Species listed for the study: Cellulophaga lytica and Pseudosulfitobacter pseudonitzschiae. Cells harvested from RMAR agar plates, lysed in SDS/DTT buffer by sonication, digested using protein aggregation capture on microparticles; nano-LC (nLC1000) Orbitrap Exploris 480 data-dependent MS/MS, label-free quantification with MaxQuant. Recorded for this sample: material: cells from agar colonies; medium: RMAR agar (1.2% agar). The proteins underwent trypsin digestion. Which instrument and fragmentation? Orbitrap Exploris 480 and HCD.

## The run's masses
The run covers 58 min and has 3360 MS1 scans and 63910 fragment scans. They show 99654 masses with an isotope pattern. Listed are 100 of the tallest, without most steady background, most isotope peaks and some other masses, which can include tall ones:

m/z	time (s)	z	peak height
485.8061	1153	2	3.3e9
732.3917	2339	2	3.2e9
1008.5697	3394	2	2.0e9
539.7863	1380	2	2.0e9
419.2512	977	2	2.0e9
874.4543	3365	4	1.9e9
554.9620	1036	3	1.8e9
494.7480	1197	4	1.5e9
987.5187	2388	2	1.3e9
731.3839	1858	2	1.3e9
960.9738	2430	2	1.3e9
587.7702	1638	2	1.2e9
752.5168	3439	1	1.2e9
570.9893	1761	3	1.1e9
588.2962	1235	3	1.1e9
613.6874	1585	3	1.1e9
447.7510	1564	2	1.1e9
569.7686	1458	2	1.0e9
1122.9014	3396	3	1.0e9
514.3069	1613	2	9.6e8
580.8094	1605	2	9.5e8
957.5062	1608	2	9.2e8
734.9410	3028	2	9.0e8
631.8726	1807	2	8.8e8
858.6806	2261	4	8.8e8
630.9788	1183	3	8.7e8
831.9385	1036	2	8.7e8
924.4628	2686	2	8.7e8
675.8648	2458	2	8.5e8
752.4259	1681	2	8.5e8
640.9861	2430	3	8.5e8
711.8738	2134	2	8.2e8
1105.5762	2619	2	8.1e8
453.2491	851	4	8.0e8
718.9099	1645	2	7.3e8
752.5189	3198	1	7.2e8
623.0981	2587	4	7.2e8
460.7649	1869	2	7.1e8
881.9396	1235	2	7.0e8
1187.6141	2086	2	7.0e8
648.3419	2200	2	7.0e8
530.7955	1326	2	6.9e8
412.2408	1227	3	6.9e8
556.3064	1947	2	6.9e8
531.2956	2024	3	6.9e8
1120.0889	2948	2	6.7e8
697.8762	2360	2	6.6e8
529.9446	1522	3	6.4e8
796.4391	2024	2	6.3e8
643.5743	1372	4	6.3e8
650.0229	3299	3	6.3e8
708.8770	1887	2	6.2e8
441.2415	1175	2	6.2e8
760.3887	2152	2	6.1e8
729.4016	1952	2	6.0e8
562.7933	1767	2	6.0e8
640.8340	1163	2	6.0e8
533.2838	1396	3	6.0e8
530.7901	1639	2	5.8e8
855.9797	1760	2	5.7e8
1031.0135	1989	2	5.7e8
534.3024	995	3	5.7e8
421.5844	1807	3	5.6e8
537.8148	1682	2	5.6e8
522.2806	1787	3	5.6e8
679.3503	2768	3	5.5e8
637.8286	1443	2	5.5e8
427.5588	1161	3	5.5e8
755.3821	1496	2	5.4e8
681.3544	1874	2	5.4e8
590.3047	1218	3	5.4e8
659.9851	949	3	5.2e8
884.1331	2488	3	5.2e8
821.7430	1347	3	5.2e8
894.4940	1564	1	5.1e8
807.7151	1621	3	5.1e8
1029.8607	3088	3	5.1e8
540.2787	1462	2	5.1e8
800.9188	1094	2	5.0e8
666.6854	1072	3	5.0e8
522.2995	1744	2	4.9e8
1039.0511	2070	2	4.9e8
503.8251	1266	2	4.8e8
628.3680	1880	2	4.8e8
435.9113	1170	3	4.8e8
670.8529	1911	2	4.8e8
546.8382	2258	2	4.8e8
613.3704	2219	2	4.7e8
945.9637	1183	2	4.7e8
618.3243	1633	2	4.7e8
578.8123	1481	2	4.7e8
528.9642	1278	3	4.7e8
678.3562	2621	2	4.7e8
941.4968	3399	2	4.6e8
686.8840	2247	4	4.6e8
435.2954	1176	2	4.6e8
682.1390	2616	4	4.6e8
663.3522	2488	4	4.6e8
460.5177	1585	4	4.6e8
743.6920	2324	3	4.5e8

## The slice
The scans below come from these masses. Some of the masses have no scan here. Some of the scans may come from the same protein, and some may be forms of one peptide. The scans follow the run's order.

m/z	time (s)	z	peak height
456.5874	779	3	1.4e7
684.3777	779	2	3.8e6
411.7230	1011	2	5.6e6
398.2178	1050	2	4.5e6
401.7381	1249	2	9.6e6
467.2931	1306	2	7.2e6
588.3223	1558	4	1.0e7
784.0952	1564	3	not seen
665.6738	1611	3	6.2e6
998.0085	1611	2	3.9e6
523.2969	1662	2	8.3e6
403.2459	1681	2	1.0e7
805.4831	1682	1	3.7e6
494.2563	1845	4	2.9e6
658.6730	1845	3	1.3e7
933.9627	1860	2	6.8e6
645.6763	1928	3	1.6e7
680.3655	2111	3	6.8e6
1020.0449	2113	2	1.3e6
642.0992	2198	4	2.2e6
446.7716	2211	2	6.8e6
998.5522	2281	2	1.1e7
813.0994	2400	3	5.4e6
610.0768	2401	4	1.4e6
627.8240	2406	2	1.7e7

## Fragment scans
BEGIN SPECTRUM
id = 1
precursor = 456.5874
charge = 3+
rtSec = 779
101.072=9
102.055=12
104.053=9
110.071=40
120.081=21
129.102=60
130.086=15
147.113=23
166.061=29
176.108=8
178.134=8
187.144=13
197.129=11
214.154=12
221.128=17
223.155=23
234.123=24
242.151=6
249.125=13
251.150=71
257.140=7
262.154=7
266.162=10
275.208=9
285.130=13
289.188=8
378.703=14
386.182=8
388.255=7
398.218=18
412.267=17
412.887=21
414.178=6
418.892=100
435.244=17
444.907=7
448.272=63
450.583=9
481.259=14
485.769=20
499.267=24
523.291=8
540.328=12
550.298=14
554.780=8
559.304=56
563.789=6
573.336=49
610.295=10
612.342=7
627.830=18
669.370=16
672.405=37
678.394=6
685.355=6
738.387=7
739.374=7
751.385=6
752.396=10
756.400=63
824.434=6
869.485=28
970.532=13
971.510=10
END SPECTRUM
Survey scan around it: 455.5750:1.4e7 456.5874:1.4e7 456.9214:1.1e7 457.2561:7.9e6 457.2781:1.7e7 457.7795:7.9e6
Call: LHFTISEQHKK
Confidence: 99%
Source protein: DUF4301 domain-containing protein (Celly_1009, F0RE76)
Fragment annotation: 147.113 = y1; 275.208 = y2; 412.267 = y3; 540.328 = y4; 669.370 = y5; 756.400 = y6; 378.703 = y6++; 869.485 = y7; 435.244 = y7++; 970.532 = y8; 485.769 = y8++; 559.304 = y9++; 627.830 = y10++; 418.892 = y10+++; 251.150 = b2; 398.218 = b3; 499.267 = b4; 129.102 = y1-H2O; 130.086 = y1-NH3; 262.154 = y4-NH3++; 738.387 = y6-H2O; 739.374 = y6-NH3; 550.298 = y9-H2O++; 481.259 = b4-H2O; 223.155 = a2; 450.583 = precursor-H2O+++; 221.128 = internal FT-CO; 249.125 = internal FT; 266.162 = internal HK; 386.182 = internal HFT; 101.072 = imm. Q; 102.055 = imm. E; 110.071 = imm. H; 120.081 = imm. F
Probably co-isolated: QLVGQVAAK, 2+, precursor 457.28. Ions: 242.151 = b2; 289.188 = y3; 388.255 = y4; 573.336 = y6; 672.405 = y7

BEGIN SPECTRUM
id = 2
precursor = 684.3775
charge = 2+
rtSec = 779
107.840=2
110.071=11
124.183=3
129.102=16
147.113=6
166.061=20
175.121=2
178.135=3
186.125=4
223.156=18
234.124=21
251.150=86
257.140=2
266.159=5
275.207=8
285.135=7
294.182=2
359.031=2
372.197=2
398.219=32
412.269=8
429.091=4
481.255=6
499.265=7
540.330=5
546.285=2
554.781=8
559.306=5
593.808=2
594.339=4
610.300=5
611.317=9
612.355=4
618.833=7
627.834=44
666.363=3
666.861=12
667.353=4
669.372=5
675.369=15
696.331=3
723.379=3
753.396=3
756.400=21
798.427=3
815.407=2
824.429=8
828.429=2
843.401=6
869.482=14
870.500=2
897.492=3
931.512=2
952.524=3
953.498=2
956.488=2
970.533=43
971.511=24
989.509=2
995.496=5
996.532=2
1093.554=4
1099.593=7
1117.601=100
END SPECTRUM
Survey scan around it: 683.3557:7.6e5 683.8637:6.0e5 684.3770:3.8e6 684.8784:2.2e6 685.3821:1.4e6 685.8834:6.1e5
The same neutral mass as scan 1, at another charge and at about the same time. Shared peaks include scan 1's y3, y4, y5, y6, y7, y8, y9++ and y10++.
Call: LHFTISEQHKK
Confidence: 99%
Source protein: DUF4301 domain-containing protein (Celly_1009, F0RE76)
Fragment annotation: 147.113 = y1; 275.207 = y2; 412.269 = y3; 540.330 = y4; 669.372 = y5; 756.400 = y6; 869.482 = y7; 970.533 = y8; 1117.601 = y9; 559.306 = y9++; 627.834 = y10++; 251.150 = b2; 398.219 = b3; 499.265 = b4; 612.355 = b5; 828.429 = b7; 956.488 = b8; 1093.554 = b9; 611.317 = b10++; 129.102 = y1-H2O; 952.524 = y8-H2O; 953.498 = y8-NH3; 1099.593 = y9-H2O; 618.833 = y10-H2O++; 481.255 = b4-H2O; 594.339 = b5-H2O; 223.156 = a2; 675.369 = precursor-H2O++; 257.140 = internal HF-CO; 266.159 = internal HK; 285.135 = internal HF; 110.071 = imm. H

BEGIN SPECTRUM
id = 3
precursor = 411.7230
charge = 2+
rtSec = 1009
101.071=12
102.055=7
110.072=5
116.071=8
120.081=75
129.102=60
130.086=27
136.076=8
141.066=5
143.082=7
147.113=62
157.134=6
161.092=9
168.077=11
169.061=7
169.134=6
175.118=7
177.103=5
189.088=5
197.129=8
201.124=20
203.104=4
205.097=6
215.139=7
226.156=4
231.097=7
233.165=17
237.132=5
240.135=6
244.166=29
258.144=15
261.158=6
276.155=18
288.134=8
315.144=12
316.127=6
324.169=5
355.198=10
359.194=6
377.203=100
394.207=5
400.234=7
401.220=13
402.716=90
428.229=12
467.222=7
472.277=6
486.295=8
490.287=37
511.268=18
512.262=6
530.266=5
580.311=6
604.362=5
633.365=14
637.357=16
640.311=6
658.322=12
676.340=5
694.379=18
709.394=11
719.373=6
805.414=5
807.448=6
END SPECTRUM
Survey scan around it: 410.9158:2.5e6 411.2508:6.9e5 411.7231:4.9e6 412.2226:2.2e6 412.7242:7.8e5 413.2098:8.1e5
Call: QGFITEK
Confidence: 99%
Source protein: DUF4301 domain-containing protein (Celly_1009, F0RE76)
Fragment annotation: 147.113 = y1; 276.155 = y2; 377.203 = y3; 490.287 = y4; 637.357 = y5; 694.379 = y6; 129.102 = y1-H2O; 130.086 = y1-NH3; 258.144 = y2-H2O; 359.194 = y3-H2O; 472.277 = y4-H2O; 237.132 = y4-NH3++; 168.077 = b2-H2O; 169.061 = b2-NH3; 315.144 = b3-H2O; 316.127 = b3-NH3; 428.229 = b4-H2O; 530.266 = b5-NH3; 658.322 = b6-H2O; 101.071 = a1; 402.716 = precursor-H2O++; 177.103 = internal GF-CO; 197.129 = internal IT-H2O; 203.104 = internal TE-CO; 205.097 = internal GF; 215.139 = internal IT; 231.097 = internal TE; 233.165 = internal FI-CO; 261.158 = internal FI; 102.055 = imm. E; 120.081 = imm. F

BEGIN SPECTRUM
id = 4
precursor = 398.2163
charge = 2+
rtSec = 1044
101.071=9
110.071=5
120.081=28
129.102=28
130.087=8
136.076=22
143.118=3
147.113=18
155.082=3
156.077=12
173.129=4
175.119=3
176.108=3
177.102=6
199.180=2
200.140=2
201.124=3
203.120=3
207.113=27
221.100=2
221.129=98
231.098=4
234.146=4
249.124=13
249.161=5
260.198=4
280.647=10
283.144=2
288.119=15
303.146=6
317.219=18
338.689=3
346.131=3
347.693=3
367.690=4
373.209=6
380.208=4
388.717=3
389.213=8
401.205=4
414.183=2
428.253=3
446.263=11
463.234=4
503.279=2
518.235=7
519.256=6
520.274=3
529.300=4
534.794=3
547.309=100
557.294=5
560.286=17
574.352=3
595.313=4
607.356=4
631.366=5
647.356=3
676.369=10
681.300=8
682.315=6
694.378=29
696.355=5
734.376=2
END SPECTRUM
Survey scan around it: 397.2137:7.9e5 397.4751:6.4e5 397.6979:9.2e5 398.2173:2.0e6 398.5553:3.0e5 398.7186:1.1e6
Call: TFTEGLK
Confidence: 99%
Source protein: DUF4301 domain-containing protein (Celly_1009, F0RE76)
Fragment annotation: 147.113 = y1; 260.198 = y2; 317.219 = y3; 446.263 = y4; 547.309 = y5; 694.378 = y6; 347.693 = y6++; 249.124 = b2; 129.102 = y1-H2O; 130.087 = y1-NH3; 428.253 = y4-H2O; 529.300 = y5-H2O; 676.369 = y6-H2O; 338.689 = y6-H2O++; 221.129 = a2; 389.213 = precursor-H2O++; 231.098 = internal TE; 288.119 = internal TEG; 401.205 = internal TEGL; 120.081 = imm. F

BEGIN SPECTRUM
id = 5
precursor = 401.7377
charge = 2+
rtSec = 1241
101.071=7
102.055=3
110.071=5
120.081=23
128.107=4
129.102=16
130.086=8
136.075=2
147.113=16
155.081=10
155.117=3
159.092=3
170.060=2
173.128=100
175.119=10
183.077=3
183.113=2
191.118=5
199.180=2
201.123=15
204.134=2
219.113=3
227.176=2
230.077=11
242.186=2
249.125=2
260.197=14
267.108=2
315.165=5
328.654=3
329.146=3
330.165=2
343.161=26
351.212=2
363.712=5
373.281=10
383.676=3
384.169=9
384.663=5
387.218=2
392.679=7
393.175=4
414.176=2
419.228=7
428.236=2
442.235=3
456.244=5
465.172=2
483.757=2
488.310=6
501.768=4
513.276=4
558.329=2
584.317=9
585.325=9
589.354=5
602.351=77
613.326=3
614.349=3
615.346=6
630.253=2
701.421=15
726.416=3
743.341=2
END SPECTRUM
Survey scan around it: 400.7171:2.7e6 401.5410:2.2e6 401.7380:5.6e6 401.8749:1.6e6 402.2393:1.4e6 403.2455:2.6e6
Call: TVNDLLK
Confidence: 99%
Source protein: DUF4301 domain-containing protein (Celly_1009, F0RE76)
Fragment annotation: 147.113 = y1; 260.197 = y2; 373.281 = y3; 488.310 = y4; 602.351 = y5; 701.421 = y6; 351.212 = y6++; 201.123 = b2; 315.165 = b3; 129.102 = y1-H2O; 130.086 = y1-NH3; 242.186 = y2-H2O; 585.325 = y5-NH3; 183.113 = b2-H2O; 173.128 = a2; 199.180 = internal LL-CO; 227.176 = internal LL; 230.077 = internal ND; 329.146 = internal VND; 343.161 = internal NDL; 456.244 = internal NDLL

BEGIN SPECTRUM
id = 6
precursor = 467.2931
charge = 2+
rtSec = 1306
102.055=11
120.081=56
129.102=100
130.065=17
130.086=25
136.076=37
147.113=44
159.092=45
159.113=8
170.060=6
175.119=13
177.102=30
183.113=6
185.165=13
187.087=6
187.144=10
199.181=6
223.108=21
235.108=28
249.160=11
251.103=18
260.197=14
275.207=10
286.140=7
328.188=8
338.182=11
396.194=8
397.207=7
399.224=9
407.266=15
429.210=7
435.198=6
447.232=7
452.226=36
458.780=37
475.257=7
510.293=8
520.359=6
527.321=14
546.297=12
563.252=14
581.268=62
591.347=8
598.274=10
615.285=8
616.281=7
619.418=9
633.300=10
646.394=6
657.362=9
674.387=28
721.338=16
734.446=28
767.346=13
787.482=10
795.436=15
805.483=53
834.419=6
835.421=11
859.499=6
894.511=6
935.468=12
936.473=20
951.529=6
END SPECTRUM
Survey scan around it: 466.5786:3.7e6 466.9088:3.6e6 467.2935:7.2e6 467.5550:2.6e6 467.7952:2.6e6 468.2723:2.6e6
Call: KADVIFIK
Confidence: 99%
Source protein: DUF4301 domain-containing protein (Celly_1009, F0RE76)
Fragment annotation: 147.113 = y1; 260.197 = y2; 407.266 = y3; 619.418 = y5; 734.446 = y6; 805.483 = y7; 527.321 = b5; 674.387 = b6; 129.102 = y1-H2O; 130.086 = y1-NH3; 183.113 = b2-NH3; 397.207 = b4-NH3; 510.293 = b5-NH3; 657.362 = b6-NH3; 646.394 = a6; 458.780 = precursor-NH3++; 286.140 = internal ADV; 328.188 = internal DVI; 399.224 = internal ADVI; 475.257 = internal DVIF; 120.081 = imm. F
Probably co-isolated: GFKNEGWENYR, 3+, precursor 467.22. Ions: 175.119 = y1; 338.182 = y2; 452.226 = y3; 581.268 = y4; 633.300 = b6; 767.346 = y5

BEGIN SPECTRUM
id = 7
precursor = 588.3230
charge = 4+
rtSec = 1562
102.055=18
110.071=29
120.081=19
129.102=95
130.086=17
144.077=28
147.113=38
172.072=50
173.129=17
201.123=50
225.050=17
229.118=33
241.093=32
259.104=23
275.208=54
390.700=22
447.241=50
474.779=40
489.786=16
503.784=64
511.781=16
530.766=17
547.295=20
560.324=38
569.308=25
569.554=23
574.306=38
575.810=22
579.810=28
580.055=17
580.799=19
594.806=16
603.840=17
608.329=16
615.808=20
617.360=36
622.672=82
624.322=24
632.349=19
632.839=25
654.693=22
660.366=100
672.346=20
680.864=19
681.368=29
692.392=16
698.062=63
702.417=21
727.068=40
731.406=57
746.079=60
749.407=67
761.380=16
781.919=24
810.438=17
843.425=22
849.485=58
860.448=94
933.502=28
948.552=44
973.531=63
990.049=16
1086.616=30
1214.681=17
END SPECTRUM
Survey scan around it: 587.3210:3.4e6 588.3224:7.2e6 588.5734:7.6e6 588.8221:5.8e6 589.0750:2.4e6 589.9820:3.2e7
Call: NGSLLFRPGGHGALIENLNDKK
Confidence: 99%
Source protein: DUF4301 domain-containing protein (Celly_1009, F0RE76)
Fragment annotation: 147.113 = y1; 275.208 = y2; 617.360 = y5; 731.406 = y6; 860.448 = y7; 973.531 = y8; 1086.616 = y9; 1214.681 = y11; 781.919 = y15++; 933.502 = y17++; 622.672 = y17+++; 990.049 = y18++; 660.366 = y18+++; 698.062 = y19+++; 727.068 = y20+++; 746.079 = y21+++; 172.072 = b2; 259.104 = b3; 810.438 = b16++; 129.102 = y1-H2O; 130.086 = y1-NH3; 843.425 = y7-NH3; 241.093 = b3-H2O; 624.322 = b13-NH3++; 680.864 = b14-NH3++; 144.077 = a2; 173.129 = internal SL-CO; 201.123 = internal SL; 102.055 = imm. E; 110.071 = imm. H; 120.081 = imm. F; 681.368 = b14-NH3++ isotope

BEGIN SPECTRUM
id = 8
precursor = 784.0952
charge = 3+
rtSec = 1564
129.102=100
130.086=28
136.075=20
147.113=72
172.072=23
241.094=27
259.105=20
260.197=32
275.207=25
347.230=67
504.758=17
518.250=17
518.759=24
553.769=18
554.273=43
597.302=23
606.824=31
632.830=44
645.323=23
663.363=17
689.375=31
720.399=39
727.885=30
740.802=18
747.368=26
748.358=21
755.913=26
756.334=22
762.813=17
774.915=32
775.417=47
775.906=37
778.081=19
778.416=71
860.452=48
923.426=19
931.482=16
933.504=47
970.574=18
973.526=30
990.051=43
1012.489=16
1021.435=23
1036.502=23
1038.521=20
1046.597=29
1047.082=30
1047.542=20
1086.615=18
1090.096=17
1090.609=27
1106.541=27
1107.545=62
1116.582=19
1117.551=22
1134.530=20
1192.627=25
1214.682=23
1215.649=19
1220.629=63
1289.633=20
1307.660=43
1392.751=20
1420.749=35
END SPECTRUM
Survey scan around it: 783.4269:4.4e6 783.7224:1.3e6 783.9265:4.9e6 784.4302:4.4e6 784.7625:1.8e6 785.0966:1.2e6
Same neutral mass as scan 7, in a different charge state and at about the same time. The peaks in common include scan 7's y1, y2, y7, y8, y9, y11, y17++ and y18++.
Call: NGSLLFRPGGHGALIENLNDKK
Confidence: 99%
Source protein: DUF4301 domain-containing protein (Celly_1009, F0RE76)
Fragment annotation: 147.113 = y1; 275.207 = y2; 860.452 = y7; 973.526 = y8; 1086.615 = y9; 1214.682 = y11; 933.504 = y17++; 990.051 = y18++; 1046.597 = y19++; 1090.096 = y20++; 172.072 = b2; 259.105 = b3; 597.302 = b12++; 632.830 = b13++; 689.375 = b14++; 1038.521 = b20++; 129.102 = y1-H2O; 130.086 = y1-NH3; 241.094 = b3-H2O; 778.081 = precursor-H2O+++; 778.416 = precursor-NH3+++

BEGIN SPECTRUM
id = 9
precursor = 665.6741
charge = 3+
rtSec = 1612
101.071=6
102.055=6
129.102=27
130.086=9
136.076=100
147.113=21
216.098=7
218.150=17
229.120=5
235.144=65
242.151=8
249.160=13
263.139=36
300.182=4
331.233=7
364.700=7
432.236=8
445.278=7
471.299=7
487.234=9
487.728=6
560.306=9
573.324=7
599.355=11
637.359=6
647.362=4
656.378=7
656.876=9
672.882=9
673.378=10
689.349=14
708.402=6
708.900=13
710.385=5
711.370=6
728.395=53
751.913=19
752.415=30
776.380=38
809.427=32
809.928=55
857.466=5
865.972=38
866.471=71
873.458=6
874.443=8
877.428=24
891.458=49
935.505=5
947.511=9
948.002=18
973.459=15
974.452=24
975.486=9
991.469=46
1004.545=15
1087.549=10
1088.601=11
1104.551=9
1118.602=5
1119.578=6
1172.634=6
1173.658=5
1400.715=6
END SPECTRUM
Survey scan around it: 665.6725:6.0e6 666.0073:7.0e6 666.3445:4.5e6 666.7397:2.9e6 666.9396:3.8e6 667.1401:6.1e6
Call: KQTLQEYINTSEDNAIK
Confidence: 98%
Source protein: DUF4301 domain-containing protein (Celly_1009, F0RE76)
Fragment annotation: 147.113 = y1; 331.233 = y3; 445.278 = y4; 560.306 = y5; 689.349 = y6; 776.380 = y7; 877.428 = y8; 991.469 = y9; 1104.551 = y10; 471.299 = b4; 599.355 = b5; 300.182 = b5++; 728.395 = b6; 364.700 = b6++; 891.458 = b7; 1004.545 = b8; 1118.602 = b9; 129.102 = y1-H2O; 130.086 = y1-NH3; 973.459 = y9-H2O; 974.452 = y9-NH3; 487.234 = y9-H2O++; 487.728 = y9-NH3++; 710.385 = b6-H2O; 711.370 = b6-NH3; 873.458 = b7-H2O; 874.443 = b7-NH3; 216.098 = internal NT; 242.151 = internal LQ; 101.071 = imm. Q; 102.055 = imm. E; 136.076 = imm. Y

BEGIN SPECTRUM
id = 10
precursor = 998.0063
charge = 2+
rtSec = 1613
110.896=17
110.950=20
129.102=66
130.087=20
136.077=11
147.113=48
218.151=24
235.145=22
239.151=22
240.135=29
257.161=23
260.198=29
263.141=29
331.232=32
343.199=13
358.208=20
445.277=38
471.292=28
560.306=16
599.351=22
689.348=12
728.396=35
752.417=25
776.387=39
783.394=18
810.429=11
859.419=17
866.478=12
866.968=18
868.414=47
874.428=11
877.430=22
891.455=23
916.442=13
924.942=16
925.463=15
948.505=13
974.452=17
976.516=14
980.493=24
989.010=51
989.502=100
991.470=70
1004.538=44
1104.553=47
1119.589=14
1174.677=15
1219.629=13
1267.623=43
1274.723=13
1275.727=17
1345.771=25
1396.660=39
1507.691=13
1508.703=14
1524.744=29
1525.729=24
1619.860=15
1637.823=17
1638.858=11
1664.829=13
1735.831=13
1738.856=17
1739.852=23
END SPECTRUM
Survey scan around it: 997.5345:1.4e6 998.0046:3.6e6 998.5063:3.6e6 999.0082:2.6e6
Same neutral mass as scan 9, in a different charge state and at about the same time. Recurring here: scan 9's y3, y4, y5, y6, y7, y8, y9 and y10.
Call: KQTLQEYINTSEDNAIK
Confidence: 99%
Source protein: DUF4301 domain-containing protein (Celly_1009, F0RE76)
Fragment annotation: 147.113 = y1; 260.198 = y2; 331.232 = y3; 445.277 = y4; 560.306 = y5; 689.348 = y6; 776.387 = y7; 877.430 = y8; 991.470 = y9; 1104.553 = y10; 1267.623 = y11; 1396.660 = y12; 1524.744 = y13; 1637.823 = y14; 1738.856 = y15; 257.161 = b2; 358.208 = b3; 471.292 = b4; 599.351 = b5; 728.396 = b6; 891.455 = b7; 1004.538 = b8; 1219.629 = b10; 1735.831 = b15; 868.414 = b15++; 924.942 = b16++; 129.102 = y1-H2O; 130.087 = y1-NH3; 859.419 = y8-H2O; 974.452 = y9-NH3; 1507.691 = y13-NH3; 239.151 = b2-H2O; 240.135 = b2-NH3; 874.428 = b7-NH3; 916.442 = b16-NH3++; 989.010 = precursor-H2O++; 989.502 = precursor-NH3++; 343.199 = internal QTL; 136.077 = imm. Y; 1508.703 = y13-NH3 isotope; 1739.852 = y15 isotope

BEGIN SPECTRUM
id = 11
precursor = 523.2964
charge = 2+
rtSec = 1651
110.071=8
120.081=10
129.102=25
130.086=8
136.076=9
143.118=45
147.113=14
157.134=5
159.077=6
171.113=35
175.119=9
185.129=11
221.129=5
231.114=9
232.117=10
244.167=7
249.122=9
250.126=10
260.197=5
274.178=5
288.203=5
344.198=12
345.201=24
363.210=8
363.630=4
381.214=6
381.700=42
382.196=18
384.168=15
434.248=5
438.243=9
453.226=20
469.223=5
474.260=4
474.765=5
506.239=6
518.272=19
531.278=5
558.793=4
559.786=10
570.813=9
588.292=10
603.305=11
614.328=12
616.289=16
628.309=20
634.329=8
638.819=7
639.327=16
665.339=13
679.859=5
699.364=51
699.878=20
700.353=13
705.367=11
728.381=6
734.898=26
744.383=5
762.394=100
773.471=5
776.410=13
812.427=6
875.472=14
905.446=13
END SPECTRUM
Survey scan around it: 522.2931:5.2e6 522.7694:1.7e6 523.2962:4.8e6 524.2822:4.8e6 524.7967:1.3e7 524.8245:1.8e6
Call: GLLPFHAYK
Confidence: 98%
Source protein: DUF4301 domain-containing protein (Celly_1009, F0RE76)
Fragment annotation: 147.113 = y1; 381.214 = y3; 518.272 = y4; 665.339 = y5; 762.394 = y6; 381.700 = y6++; 875.472 = y7; 438.243 = y7++; 171.113 = b2; 129.102 = y1-H2O; 130.086 = y1-NH3; 143.118 = a2; 453.226 = internal PFHA; 616.289 = internal PFHAY; 110.071 = imm. H; 120.081 = imm. F; 136.076 = imm. Y

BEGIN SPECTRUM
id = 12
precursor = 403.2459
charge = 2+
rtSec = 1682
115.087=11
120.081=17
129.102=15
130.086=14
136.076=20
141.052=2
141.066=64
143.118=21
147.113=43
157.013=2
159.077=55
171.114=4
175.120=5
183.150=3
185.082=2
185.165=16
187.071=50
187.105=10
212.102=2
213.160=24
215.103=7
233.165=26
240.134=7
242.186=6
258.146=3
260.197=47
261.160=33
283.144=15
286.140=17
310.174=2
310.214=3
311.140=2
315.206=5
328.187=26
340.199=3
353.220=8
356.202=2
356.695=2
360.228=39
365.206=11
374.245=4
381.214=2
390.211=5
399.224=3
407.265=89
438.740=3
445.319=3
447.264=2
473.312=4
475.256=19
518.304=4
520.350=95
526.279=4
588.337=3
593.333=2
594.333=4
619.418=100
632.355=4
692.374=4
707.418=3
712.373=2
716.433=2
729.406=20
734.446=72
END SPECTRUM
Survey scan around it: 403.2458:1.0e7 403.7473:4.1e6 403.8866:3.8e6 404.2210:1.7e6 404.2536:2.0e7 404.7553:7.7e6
Relative to scan 6, this peptide measures about 128.09 Da lighter. Shared peaks include that scan's y1, y2, y3, y5 and y6. Shifted by that mass: that scan's b5 to 399.224 (b4 here).
Call: ADVIFIK
Confidence: 99%
Source protein: DUF4301 domain-containing protein (Celly_1009, F0RE76)
Fragment annotation: 147.113 = y1; 260.197 = y2; 407.265 = y3; 520.350 = y4; 619.418 = y5; 310.214 = y5++; 734.446 = y6; 187.071 = b2; 286.140 = b3; 399.224 = b4; 129.102 = y1-H2O; 130.086 = y1-NH3; 242.186 = y2-H2O; 716.433 = y6-H2O; 381.214 = b4-H2O; 159.077 = a2; 258.146 = a3; 185.165 = internal VI-CO; 213.160 = internal VI; 215.103 = internal DV; 233.165 = internal IF-CO; 261.160 = internal IF; 328.187 = internal DVI; 360.228 = internal VIF; 374.245 = internal IFI; 473.312 = internal VIFI; 475.256 = internal DVIF; 120.081 = imm. F

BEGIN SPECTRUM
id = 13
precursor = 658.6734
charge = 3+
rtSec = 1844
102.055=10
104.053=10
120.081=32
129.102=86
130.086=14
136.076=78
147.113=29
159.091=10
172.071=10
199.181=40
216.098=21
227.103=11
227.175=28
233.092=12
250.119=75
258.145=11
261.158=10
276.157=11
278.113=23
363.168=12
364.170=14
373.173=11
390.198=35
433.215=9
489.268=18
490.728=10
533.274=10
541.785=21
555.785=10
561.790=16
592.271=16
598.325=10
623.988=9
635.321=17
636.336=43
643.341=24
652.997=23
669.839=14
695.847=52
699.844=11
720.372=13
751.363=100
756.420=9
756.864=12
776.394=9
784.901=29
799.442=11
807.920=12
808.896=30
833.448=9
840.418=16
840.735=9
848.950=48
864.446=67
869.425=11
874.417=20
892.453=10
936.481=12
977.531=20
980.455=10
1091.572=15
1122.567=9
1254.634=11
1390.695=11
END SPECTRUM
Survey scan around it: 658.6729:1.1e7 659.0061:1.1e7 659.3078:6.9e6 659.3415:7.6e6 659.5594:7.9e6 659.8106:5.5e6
Call: NYKGEKYNLLDFVNEK
Confidence: 99%
Source protein: DUF4301 domain-containing protein (Celly_1009, F0RE76)
Fragment annotation: 147.113 = y1; 276.157 = y2; 390.198 = y3; 489.268 = y4; 636.336 = y5; 751.363 = y6; 864.446 = y7; 977.531 = y8; 1091.572 = y9; 1254.634 = y10; 784.901 = y13++; 848.950 = y14++; 278.113 = b2; 592.271 = b5; 720.372 = b6; 555.785 = b9++; 669.839 = b11++; 129.102 = y1-H2O; 130.086 = y1-NH3; 258.145 = y2-H2O; 373.173 = y3-NH3; 776.394 = y13-NH3++; 433.215 = b7-H2O++; 980.455 = b8-NH3; 490.728 = b8-NH3++; 250.119 = a2; 652.997 = precursor-NH3+++; 199.181 = internal LL-CO; 227.175 = internal LL; 102.055 = imm. E; 120.081 = imm. F; 136.076 = imm. Y

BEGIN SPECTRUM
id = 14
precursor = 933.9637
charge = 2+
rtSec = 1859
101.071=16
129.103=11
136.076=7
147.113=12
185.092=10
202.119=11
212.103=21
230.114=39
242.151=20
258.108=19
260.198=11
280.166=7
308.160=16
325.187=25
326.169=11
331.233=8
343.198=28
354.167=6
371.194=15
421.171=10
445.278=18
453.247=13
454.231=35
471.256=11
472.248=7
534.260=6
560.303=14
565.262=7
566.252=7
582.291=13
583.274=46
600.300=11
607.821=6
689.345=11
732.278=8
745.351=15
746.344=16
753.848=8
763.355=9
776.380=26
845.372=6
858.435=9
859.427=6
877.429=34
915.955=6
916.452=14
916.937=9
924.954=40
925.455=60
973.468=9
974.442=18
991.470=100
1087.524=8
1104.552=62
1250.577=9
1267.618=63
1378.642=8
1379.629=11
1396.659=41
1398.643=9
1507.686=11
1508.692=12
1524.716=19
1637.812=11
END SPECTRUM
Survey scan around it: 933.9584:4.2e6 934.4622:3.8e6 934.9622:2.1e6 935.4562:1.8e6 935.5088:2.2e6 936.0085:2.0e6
Against scan 10, this peptide measures about 128.09 Da lighter. The peaks in common include that scan's y7, y8, y9, y10, y11, y12, y13 and y14. Moved by the same mass: scan 10's b4 to 343.198 (b3 here), b5 to 471.256 (b4 here), b6 to 600.300 (b5 here), b7 to 763.355 (b6 here).
Call: QTLQEYINTSEDNAIK
Confidence: 99%
Source protein: DUF4301 domain-containing protein (Celly_1009, F0RE76)
Fragment annotation: 147.113 = y1; 260.198 = y2; 331.233 = y3; 445.278 = y4; 560.303 = y5; 689.345 = y6; 776.380 = y7; 877.429 = y8; 991.470 = y9; 1104.552 = y10; 1267.618 = y11; 1396.659 = y12; 1524.716 = y13; 1637.812 = y14; 230.114 = b2; 343.198 = b3; 471.256 = b4; 600.300 = b5; 763.355 = b6; 129.103 = y1-H2O; 974.442 = y9-NH3; 1087.524 = y10-NH3; 1250.577 = y11-NH3; 1378.642 = y12-H2O; 1379.629 = y12-NH3; 1507.686 = y13-NH3; 212.103 = b2-H2O; 325.187 = b3-H2O; 326.169 = b3-NH3; 453.247 = b4-H2O; 454.231 = b4-NH3; 582.291 = b5-H2O; 583.274 = b5-NH3; 745.351 = b6-H2O; 746.344 = b6-NH3; 858.435 = b7-H2O; 859.427 = b7-NH3; 973.468 = b8-NH3; 101.071 = a1; 202.119 = a2; 924.954 = precursor-H2O++; 925.455 = precursor-NH3++; 242.151 = internal LQ; 258.108 = internal QE; 371.194 = internal LQE; 421.171 = internal QEY; 534.260 = internal LQEY; 136.076 = imm. Y; 1508.692 = y13-NH3 isotope

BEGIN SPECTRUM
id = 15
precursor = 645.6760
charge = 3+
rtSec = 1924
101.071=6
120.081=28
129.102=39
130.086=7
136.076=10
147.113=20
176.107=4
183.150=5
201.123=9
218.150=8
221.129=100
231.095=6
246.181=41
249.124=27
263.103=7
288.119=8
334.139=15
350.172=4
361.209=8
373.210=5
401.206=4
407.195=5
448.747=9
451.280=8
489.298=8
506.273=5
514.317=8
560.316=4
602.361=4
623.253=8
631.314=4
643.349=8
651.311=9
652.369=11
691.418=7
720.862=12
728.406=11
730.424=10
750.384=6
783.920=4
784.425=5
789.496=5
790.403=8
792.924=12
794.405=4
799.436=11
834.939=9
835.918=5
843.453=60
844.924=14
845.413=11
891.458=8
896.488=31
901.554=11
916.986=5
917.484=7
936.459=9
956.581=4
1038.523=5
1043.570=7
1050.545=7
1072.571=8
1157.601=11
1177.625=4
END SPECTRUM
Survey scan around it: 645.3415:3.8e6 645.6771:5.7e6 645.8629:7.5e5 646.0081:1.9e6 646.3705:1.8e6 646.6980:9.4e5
Call: TFTEGLKNFPFYKDVK selected as M+1
Confidence: 99%
Source protein: DUF4301 domain-containing protein (Celly_1009, F0RE76)
Fragment annotation: 147.113 = y1; 246.181 = y2; 361.209 = y3; 489.298 = y4; 652.369 = y5; 799.436 = y6; 896.488 = y7; 448.747 = y7++; 1043.570 = y8; 1157.601 = y9; 643.349 = y10++; 728.406 = y12++; 792.924 = y13++; 843.453 = y14++; 916.986 = y15++; 249.124 = b2; 350.172 = b3; 891.458 = b8; 1038.523 = b9; 844.924 = b14++; 129.102 = y1-H2O; 130.086 = y1-NH3; 783.920 = y13-H2O++; 834.939 = y14-NH3++; 631.314 = b6-H2O; 835.918 = b14-H2O++; 221.129 = a2; 288.119 = internal TEG; 401.206 = internal TEGL; 407.195 = internal YKD; 651.311 = internal PFYKD; 750.384 = internal PFYKDV; 120.081 = imm. F; 136.076 = imm. Y; 784.425 = y13-H2O++ isotope; 917.484 = y15++ isotope

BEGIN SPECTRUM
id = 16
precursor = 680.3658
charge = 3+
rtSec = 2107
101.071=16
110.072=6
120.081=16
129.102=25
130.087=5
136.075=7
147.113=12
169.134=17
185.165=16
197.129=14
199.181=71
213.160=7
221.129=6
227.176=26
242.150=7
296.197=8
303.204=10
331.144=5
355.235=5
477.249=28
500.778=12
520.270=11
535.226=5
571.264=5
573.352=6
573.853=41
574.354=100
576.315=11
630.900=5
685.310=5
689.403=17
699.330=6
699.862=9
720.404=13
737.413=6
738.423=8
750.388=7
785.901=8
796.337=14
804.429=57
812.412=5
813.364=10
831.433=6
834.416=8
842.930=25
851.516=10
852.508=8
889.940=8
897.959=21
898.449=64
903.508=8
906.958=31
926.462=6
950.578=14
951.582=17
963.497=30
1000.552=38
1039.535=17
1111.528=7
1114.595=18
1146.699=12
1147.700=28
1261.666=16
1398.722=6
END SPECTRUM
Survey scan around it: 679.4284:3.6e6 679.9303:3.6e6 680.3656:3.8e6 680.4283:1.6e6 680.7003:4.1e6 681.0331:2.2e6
Call: ILQNATHFNPVDLVC[+71.0371]GVK
Confidence: 90%
Source protein: DUF4301 domain-containing protein (Celly_1009, F0RE76)
Fragment annotation: 147.113 = y1; 303.204 = y3; 477.249 = y4; 576.315 = y5; 689.403 = y6; 804.429 = y7; 903.508 = y8; 1000.552 = y9; 500.778 = y9++; 1114.595 = y10; 1261.666 = y11; 1398.722 = y12; 699.862 = y12++; 750.388 = y13++; 785.901 = y14++; 842.930 = y15++; 906.958 = y16++; 963.497 = y17++; 227.176 = b2; 355.235 = b3; 1039.535 = b9; 520.270 = b9++; 129.102 = y1-H2O; 130.087 = y1-NH3; 834.416 = y15-NH3++; 897.959 = y16-H2O++; 898.449 = y16-NH3++; 199.181 = a2; 169.134 = internal PV-CO; 185.165 = internal LV-CO; 197.129 = internal PV; 213.160 = internal LV; 242.150 = internal LQ; 331.144 = internal VC[+71.0371]G; 101.071 = imm. Q; 110.072 = imm. H; 120.081 = imm. F

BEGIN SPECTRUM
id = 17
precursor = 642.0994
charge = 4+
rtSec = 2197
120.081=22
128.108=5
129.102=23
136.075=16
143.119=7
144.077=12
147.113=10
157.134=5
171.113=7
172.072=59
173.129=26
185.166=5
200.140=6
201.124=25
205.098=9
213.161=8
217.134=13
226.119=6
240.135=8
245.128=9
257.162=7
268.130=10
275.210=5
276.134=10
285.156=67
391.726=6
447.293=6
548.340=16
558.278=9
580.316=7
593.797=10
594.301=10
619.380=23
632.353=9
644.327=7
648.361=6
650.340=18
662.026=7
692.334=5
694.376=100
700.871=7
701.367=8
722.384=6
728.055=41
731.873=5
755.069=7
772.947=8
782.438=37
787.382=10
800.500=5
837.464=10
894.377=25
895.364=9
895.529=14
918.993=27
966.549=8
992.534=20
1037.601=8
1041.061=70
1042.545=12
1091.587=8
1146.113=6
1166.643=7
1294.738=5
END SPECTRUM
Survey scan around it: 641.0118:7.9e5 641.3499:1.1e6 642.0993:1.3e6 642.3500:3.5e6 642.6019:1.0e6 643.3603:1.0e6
Call: NGIVTPFYEHLKEAALYATTAKK
Confidence: 99%
Source protein: DUF4301 domain-containing protein (Celly_1009, F0RE76)
Fragment annotation: 147.113 = y1; 275.210 = y2; 447.293 = y4; 548.340 = y5; 619.380 = y6; 782.438 = y7; 391.726 = y7++; 895.529 = y8; 966.549 = y9; 1037.601 = y10; 1166.643 = y11; 1294.738 = y12; 772.947 = y14++; 837.464 = y15++; 918.993 = y16++; 992.534 = y17++; 662.026 = y17+++; 1041.061 = y18++; 694.376 = y18+++; 1091.587 = y19++; 728.055 = y19+++; 172.072 = b2; 285.156 = b3; 129.102 = y1-H2O; 268.130 = b3-NH3; 144.077 = a2; 257.162 = a3; 143.119 = internal GI-CO; 171.113 = internal GI; 173.129 = internal VT-CO; 185.166 = internal IV-CO; 200.140 = internal AK; 201.124 = internal VT; 213.161 = internal IV; 217.134 = internal PF-CO; 245.128 = internal PF; 787.382 = internal PFYEHL; 120.081 = imm. F; 136.075 = imm. Y

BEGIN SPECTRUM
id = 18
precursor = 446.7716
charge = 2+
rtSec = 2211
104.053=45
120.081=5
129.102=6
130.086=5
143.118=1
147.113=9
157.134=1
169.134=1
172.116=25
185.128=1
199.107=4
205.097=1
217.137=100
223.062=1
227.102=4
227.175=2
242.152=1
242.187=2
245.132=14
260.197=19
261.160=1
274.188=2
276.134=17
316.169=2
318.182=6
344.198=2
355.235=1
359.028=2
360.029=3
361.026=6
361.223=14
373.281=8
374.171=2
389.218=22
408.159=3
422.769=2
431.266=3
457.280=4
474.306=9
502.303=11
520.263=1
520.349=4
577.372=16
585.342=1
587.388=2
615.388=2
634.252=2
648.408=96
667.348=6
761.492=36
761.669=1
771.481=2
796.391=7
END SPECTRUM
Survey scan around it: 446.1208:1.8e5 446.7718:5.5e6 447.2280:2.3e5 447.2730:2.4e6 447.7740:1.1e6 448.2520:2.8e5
Call: MLAGFLLK
Confidence: 99%
Source protein: DUF4301 domain-containing protein (Celly_1009, F0RE76)
Fragment annotation: 147.113 = y1; 260.197 = y2; 373.281 = y3; 520.349 = y4; 577.372 = y5; 648.408 = y6; 761.492 = y7; 245.132 = b2; 316.169 = b3; 520.263 = b5; 129.102 = y1-H2O; 130.086 = y1-NH3; 242.187 = y2-H2O; 217.137 = a2; 157.134 = internal LA-CO; 185.128 = internal LA; 205.097 = internal GF; 227.175 = internal LL; 242.152 = internal LAG; 261.160 = internal FL; 276.134 = internal AGF; 318.182 = internal GFL; 389.218 = internal LAGF; 431.266 = internal GFLL; 104.053 = imm. M; 120.081 = imm. F

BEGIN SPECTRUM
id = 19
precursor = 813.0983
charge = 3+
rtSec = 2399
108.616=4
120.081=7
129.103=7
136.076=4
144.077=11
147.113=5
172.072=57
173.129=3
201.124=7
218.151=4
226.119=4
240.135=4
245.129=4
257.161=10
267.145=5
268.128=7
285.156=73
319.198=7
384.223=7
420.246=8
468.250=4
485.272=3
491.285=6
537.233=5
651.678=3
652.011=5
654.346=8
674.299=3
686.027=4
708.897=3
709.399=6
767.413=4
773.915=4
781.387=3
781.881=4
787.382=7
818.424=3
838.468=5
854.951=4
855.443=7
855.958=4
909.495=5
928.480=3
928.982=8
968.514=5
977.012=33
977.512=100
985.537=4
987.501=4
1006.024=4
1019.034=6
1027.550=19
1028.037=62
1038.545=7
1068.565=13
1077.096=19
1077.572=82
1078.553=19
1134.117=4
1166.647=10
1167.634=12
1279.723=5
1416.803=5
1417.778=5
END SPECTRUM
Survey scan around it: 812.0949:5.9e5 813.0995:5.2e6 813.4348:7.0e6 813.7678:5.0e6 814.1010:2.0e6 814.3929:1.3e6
Compared with scan 17, the neutral mass is about 128.10 Da lighter. The peaks in common include scan 17's b2, b3 and y1. Shifted by that mass: scan 17's y4 to 319.198 (y3 here), y5 to 420.246 (y4 here), y6 to 491.285 (y5 here), y7 to 654.346 (y6 here), y9 to 838.468 (y8 here).
Call: NGIVTPFYEHLKEAALYATTAK
Confidence: 99%
Source protein: DUF4301 domain-containing protein (Celly_1009, F0RE76)
Fragment annotation: 147.113 = y1; 218.151 = y2; 319.198 = y3; 420.246 = y4; 491.285 = y5; 654.346 = y6; 838.468 = y8; 1038.545 = y10; 1166.647 = y11; 1279.723 = y12; 708.897 = y13++; 854.951 = y15++; 928.480 = y16++; 977.012 = y17++; 172.072 = b2; 285.156 = b3; 384.223 = b4; 485.272 = b5; 129.103 = y1-H2O; 201.124 = y2-NH3; 1068.565 = y19-NH3++; 267.145 = b3-H2O; 268.128 = b3-NH3; 468.250 = b5-NH3; 144.077 = a2; 257.161 = a3; 245.129 = internal PF; 537.233 = internal PFYE; 674.299 = internal PFYEH; 787.382 = internal PFYEHL; 120.081 = imm. F; 136.076 = imm. Y

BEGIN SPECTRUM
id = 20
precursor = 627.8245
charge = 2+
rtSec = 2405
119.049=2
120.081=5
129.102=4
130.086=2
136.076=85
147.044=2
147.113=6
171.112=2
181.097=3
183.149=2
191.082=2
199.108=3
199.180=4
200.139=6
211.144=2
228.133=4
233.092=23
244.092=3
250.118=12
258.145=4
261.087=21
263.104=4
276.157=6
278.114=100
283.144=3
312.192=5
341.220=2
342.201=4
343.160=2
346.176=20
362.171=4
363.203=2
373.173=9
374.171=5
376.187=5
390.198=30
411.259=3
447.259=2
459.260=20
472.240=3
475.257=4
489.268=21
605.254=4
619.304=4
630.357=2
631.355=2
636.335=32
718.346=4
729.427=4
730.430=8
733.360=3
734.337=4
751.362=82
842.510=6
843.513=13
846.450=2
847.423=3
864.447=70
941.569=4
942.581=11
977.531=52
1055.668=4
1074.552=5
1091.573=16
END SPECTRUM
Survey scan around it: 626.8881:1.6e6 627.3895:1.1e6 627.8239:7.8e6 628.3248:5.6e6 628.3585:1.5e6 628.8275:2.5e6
Compared with scan 13, this peptide measures about 719.36 Da lighter. Shared peaks include that scan's y2, y3, y4, y5, y6, y7, y8 and y9.
Call: YNLLDFVNEK
Confidence: 99%
Source protein: DUF4301 domain-containing protein (Celly_1009, F0RE76)
Fragment annotation: 147.113 = y1; 276.157 = y2; 390.198 = y3; 489.268 = y4; 636.335 = y5; 751.362 = y6; 376.187 = y6++; 864.447 = y7; 977.531 = y8; 1091.573 = y9; 278.114 = b2; 619.304 = b5; 129.102 = y1-H2O; 130.086 = y1-NH3; 258.145 = y2-H2O; 373.173 = y3-NH3; 472.240 = y4-NH3; 734.337 = y6-NH3; 1074.552 = y9-NH3; 261.087 = b2-NH3; 374.171 = b3-NH3; 250.118 = a2; 363.203 = a3; 200.139 = internal NL-CO; 228.133 = internal NL; 244.092 = internal NE; 263.104 = internal DF; 341.220 = internal NLL; 342.201 = internal LLD; 343.160 = internal VNE; 362.171 = internal DFV; 475.257 = internal LDFV; 120.081 = imm. F; 136.076 = imm. Y
Probably co-isolated: TPIVIVLDNIR, 2+, precursor 626.89. Ions: 199.108 = b2; 312.192 = b3; 411.259 = b4; 630.357 = y5; 729.427 = y6; 842.510 = y7

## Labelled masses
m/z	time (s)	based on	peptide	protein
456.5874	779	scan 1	LHFTISEQHKK	DUF4301 domain-containing protein (F0RE76)
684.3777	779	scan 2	LHFTISEQHKK	DUF4301 domain-containing protein (F0RE76)
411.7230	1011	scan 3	QGFITEK	DUF4301 domain-containing protein (F0RE76)
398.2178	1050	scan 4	TFTEGLK	DUF4301 domain-containing protein (F0RE76)
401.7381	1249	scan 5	TVNDLLK	DUF4301 domain-containing protein (F0RE76)
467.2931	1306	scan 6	KADVIFIK	DUF4301 domain-containing protein (F0RE76)
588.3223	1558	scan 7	NGSLLFRPGGHGALIENLNDKK	DUF4301 domain-containing protein (F0RE76)
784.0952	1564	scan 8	NGSLLFRPGGHGALIENLNDKK	DUF4301 domain-containing protein (F0RE76)
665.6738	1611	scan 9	KQTLQEYINTSEDNAIK	DUF4301 domain-containing protein (F0RE76)
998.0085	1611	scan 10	KQTLQEYINTSEDNAIK	DUF4301 domain-containing protein (F0RE76)
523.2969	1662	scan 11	GLLPFHAYK	DUF4301 domain-containing protein (F0RE76)
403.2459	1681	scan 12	ADVIFIK	DUF4301 domain-containing protein (F0RE76)
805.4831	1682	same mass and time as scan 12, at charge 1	ADVIFIK	DUF4301 domain-containing protein (F0RE76)
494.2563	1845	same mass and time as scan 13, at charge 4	NYKGEKYNLLDFVNEK	DUF4301 domain-containing protein (F0RE76)
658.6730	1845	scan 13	NYKGEKYNLLDFVNEK	DUF4301 domain-containing protein (F0RE76)
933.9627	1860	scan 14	QTLQEYINTSEDNAIK	DUF4301 domain-containing protein (F0RE76)
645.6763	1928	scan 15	TFTEGLKNFPFYKDVK selected as M+1	DUF4301 domain-containing protein (F0RE76)
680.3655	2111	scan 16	ILQNATHFNPVDLVC[+71.0371]GVK	DUF4301 domain-containing protein (F0RE76)
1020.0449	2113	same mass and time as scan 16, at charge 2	ILQNATHFNPVDLVC[+71.0371]GVK	DUF4301 domain-containing protein (F0RE76)
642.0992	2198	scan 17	NGIVTPFYEHLKEAALYATTAKK	DUF4301 domain-containing protein (F0RE76)
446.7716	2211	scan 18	MLAGFLLK	DUF4301 domain-containing protein (F0RE76)
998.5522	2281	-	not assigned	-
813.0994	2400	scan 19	NGIVTPFYEHLKEAALYATTAK	DUF4301 domain-containing protein (F0RE76)
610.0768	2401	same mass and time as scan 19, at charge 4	NGIVTPFYEHLKEAALYATTAK	DUF4301 domain-containing protein (F0RE76)
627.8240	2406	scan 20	YNLLDFVNEK	DUF4301 domain-containing protein (F0RE76)

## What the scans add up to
- Scans 1, 2, 3, 4, 5, 6, 7, 8, 9, 10, 11, 12, 13, 14, 15, 16, 17, 18, 19 and 20: 17 peptides of DUF4301 domain-containing protein (Celly_1009, F0RE76). These scans cover residues 99-131, 166-197, 200-210, 258-286, 306-313, 420-460 and 500-506 of its 512 residues.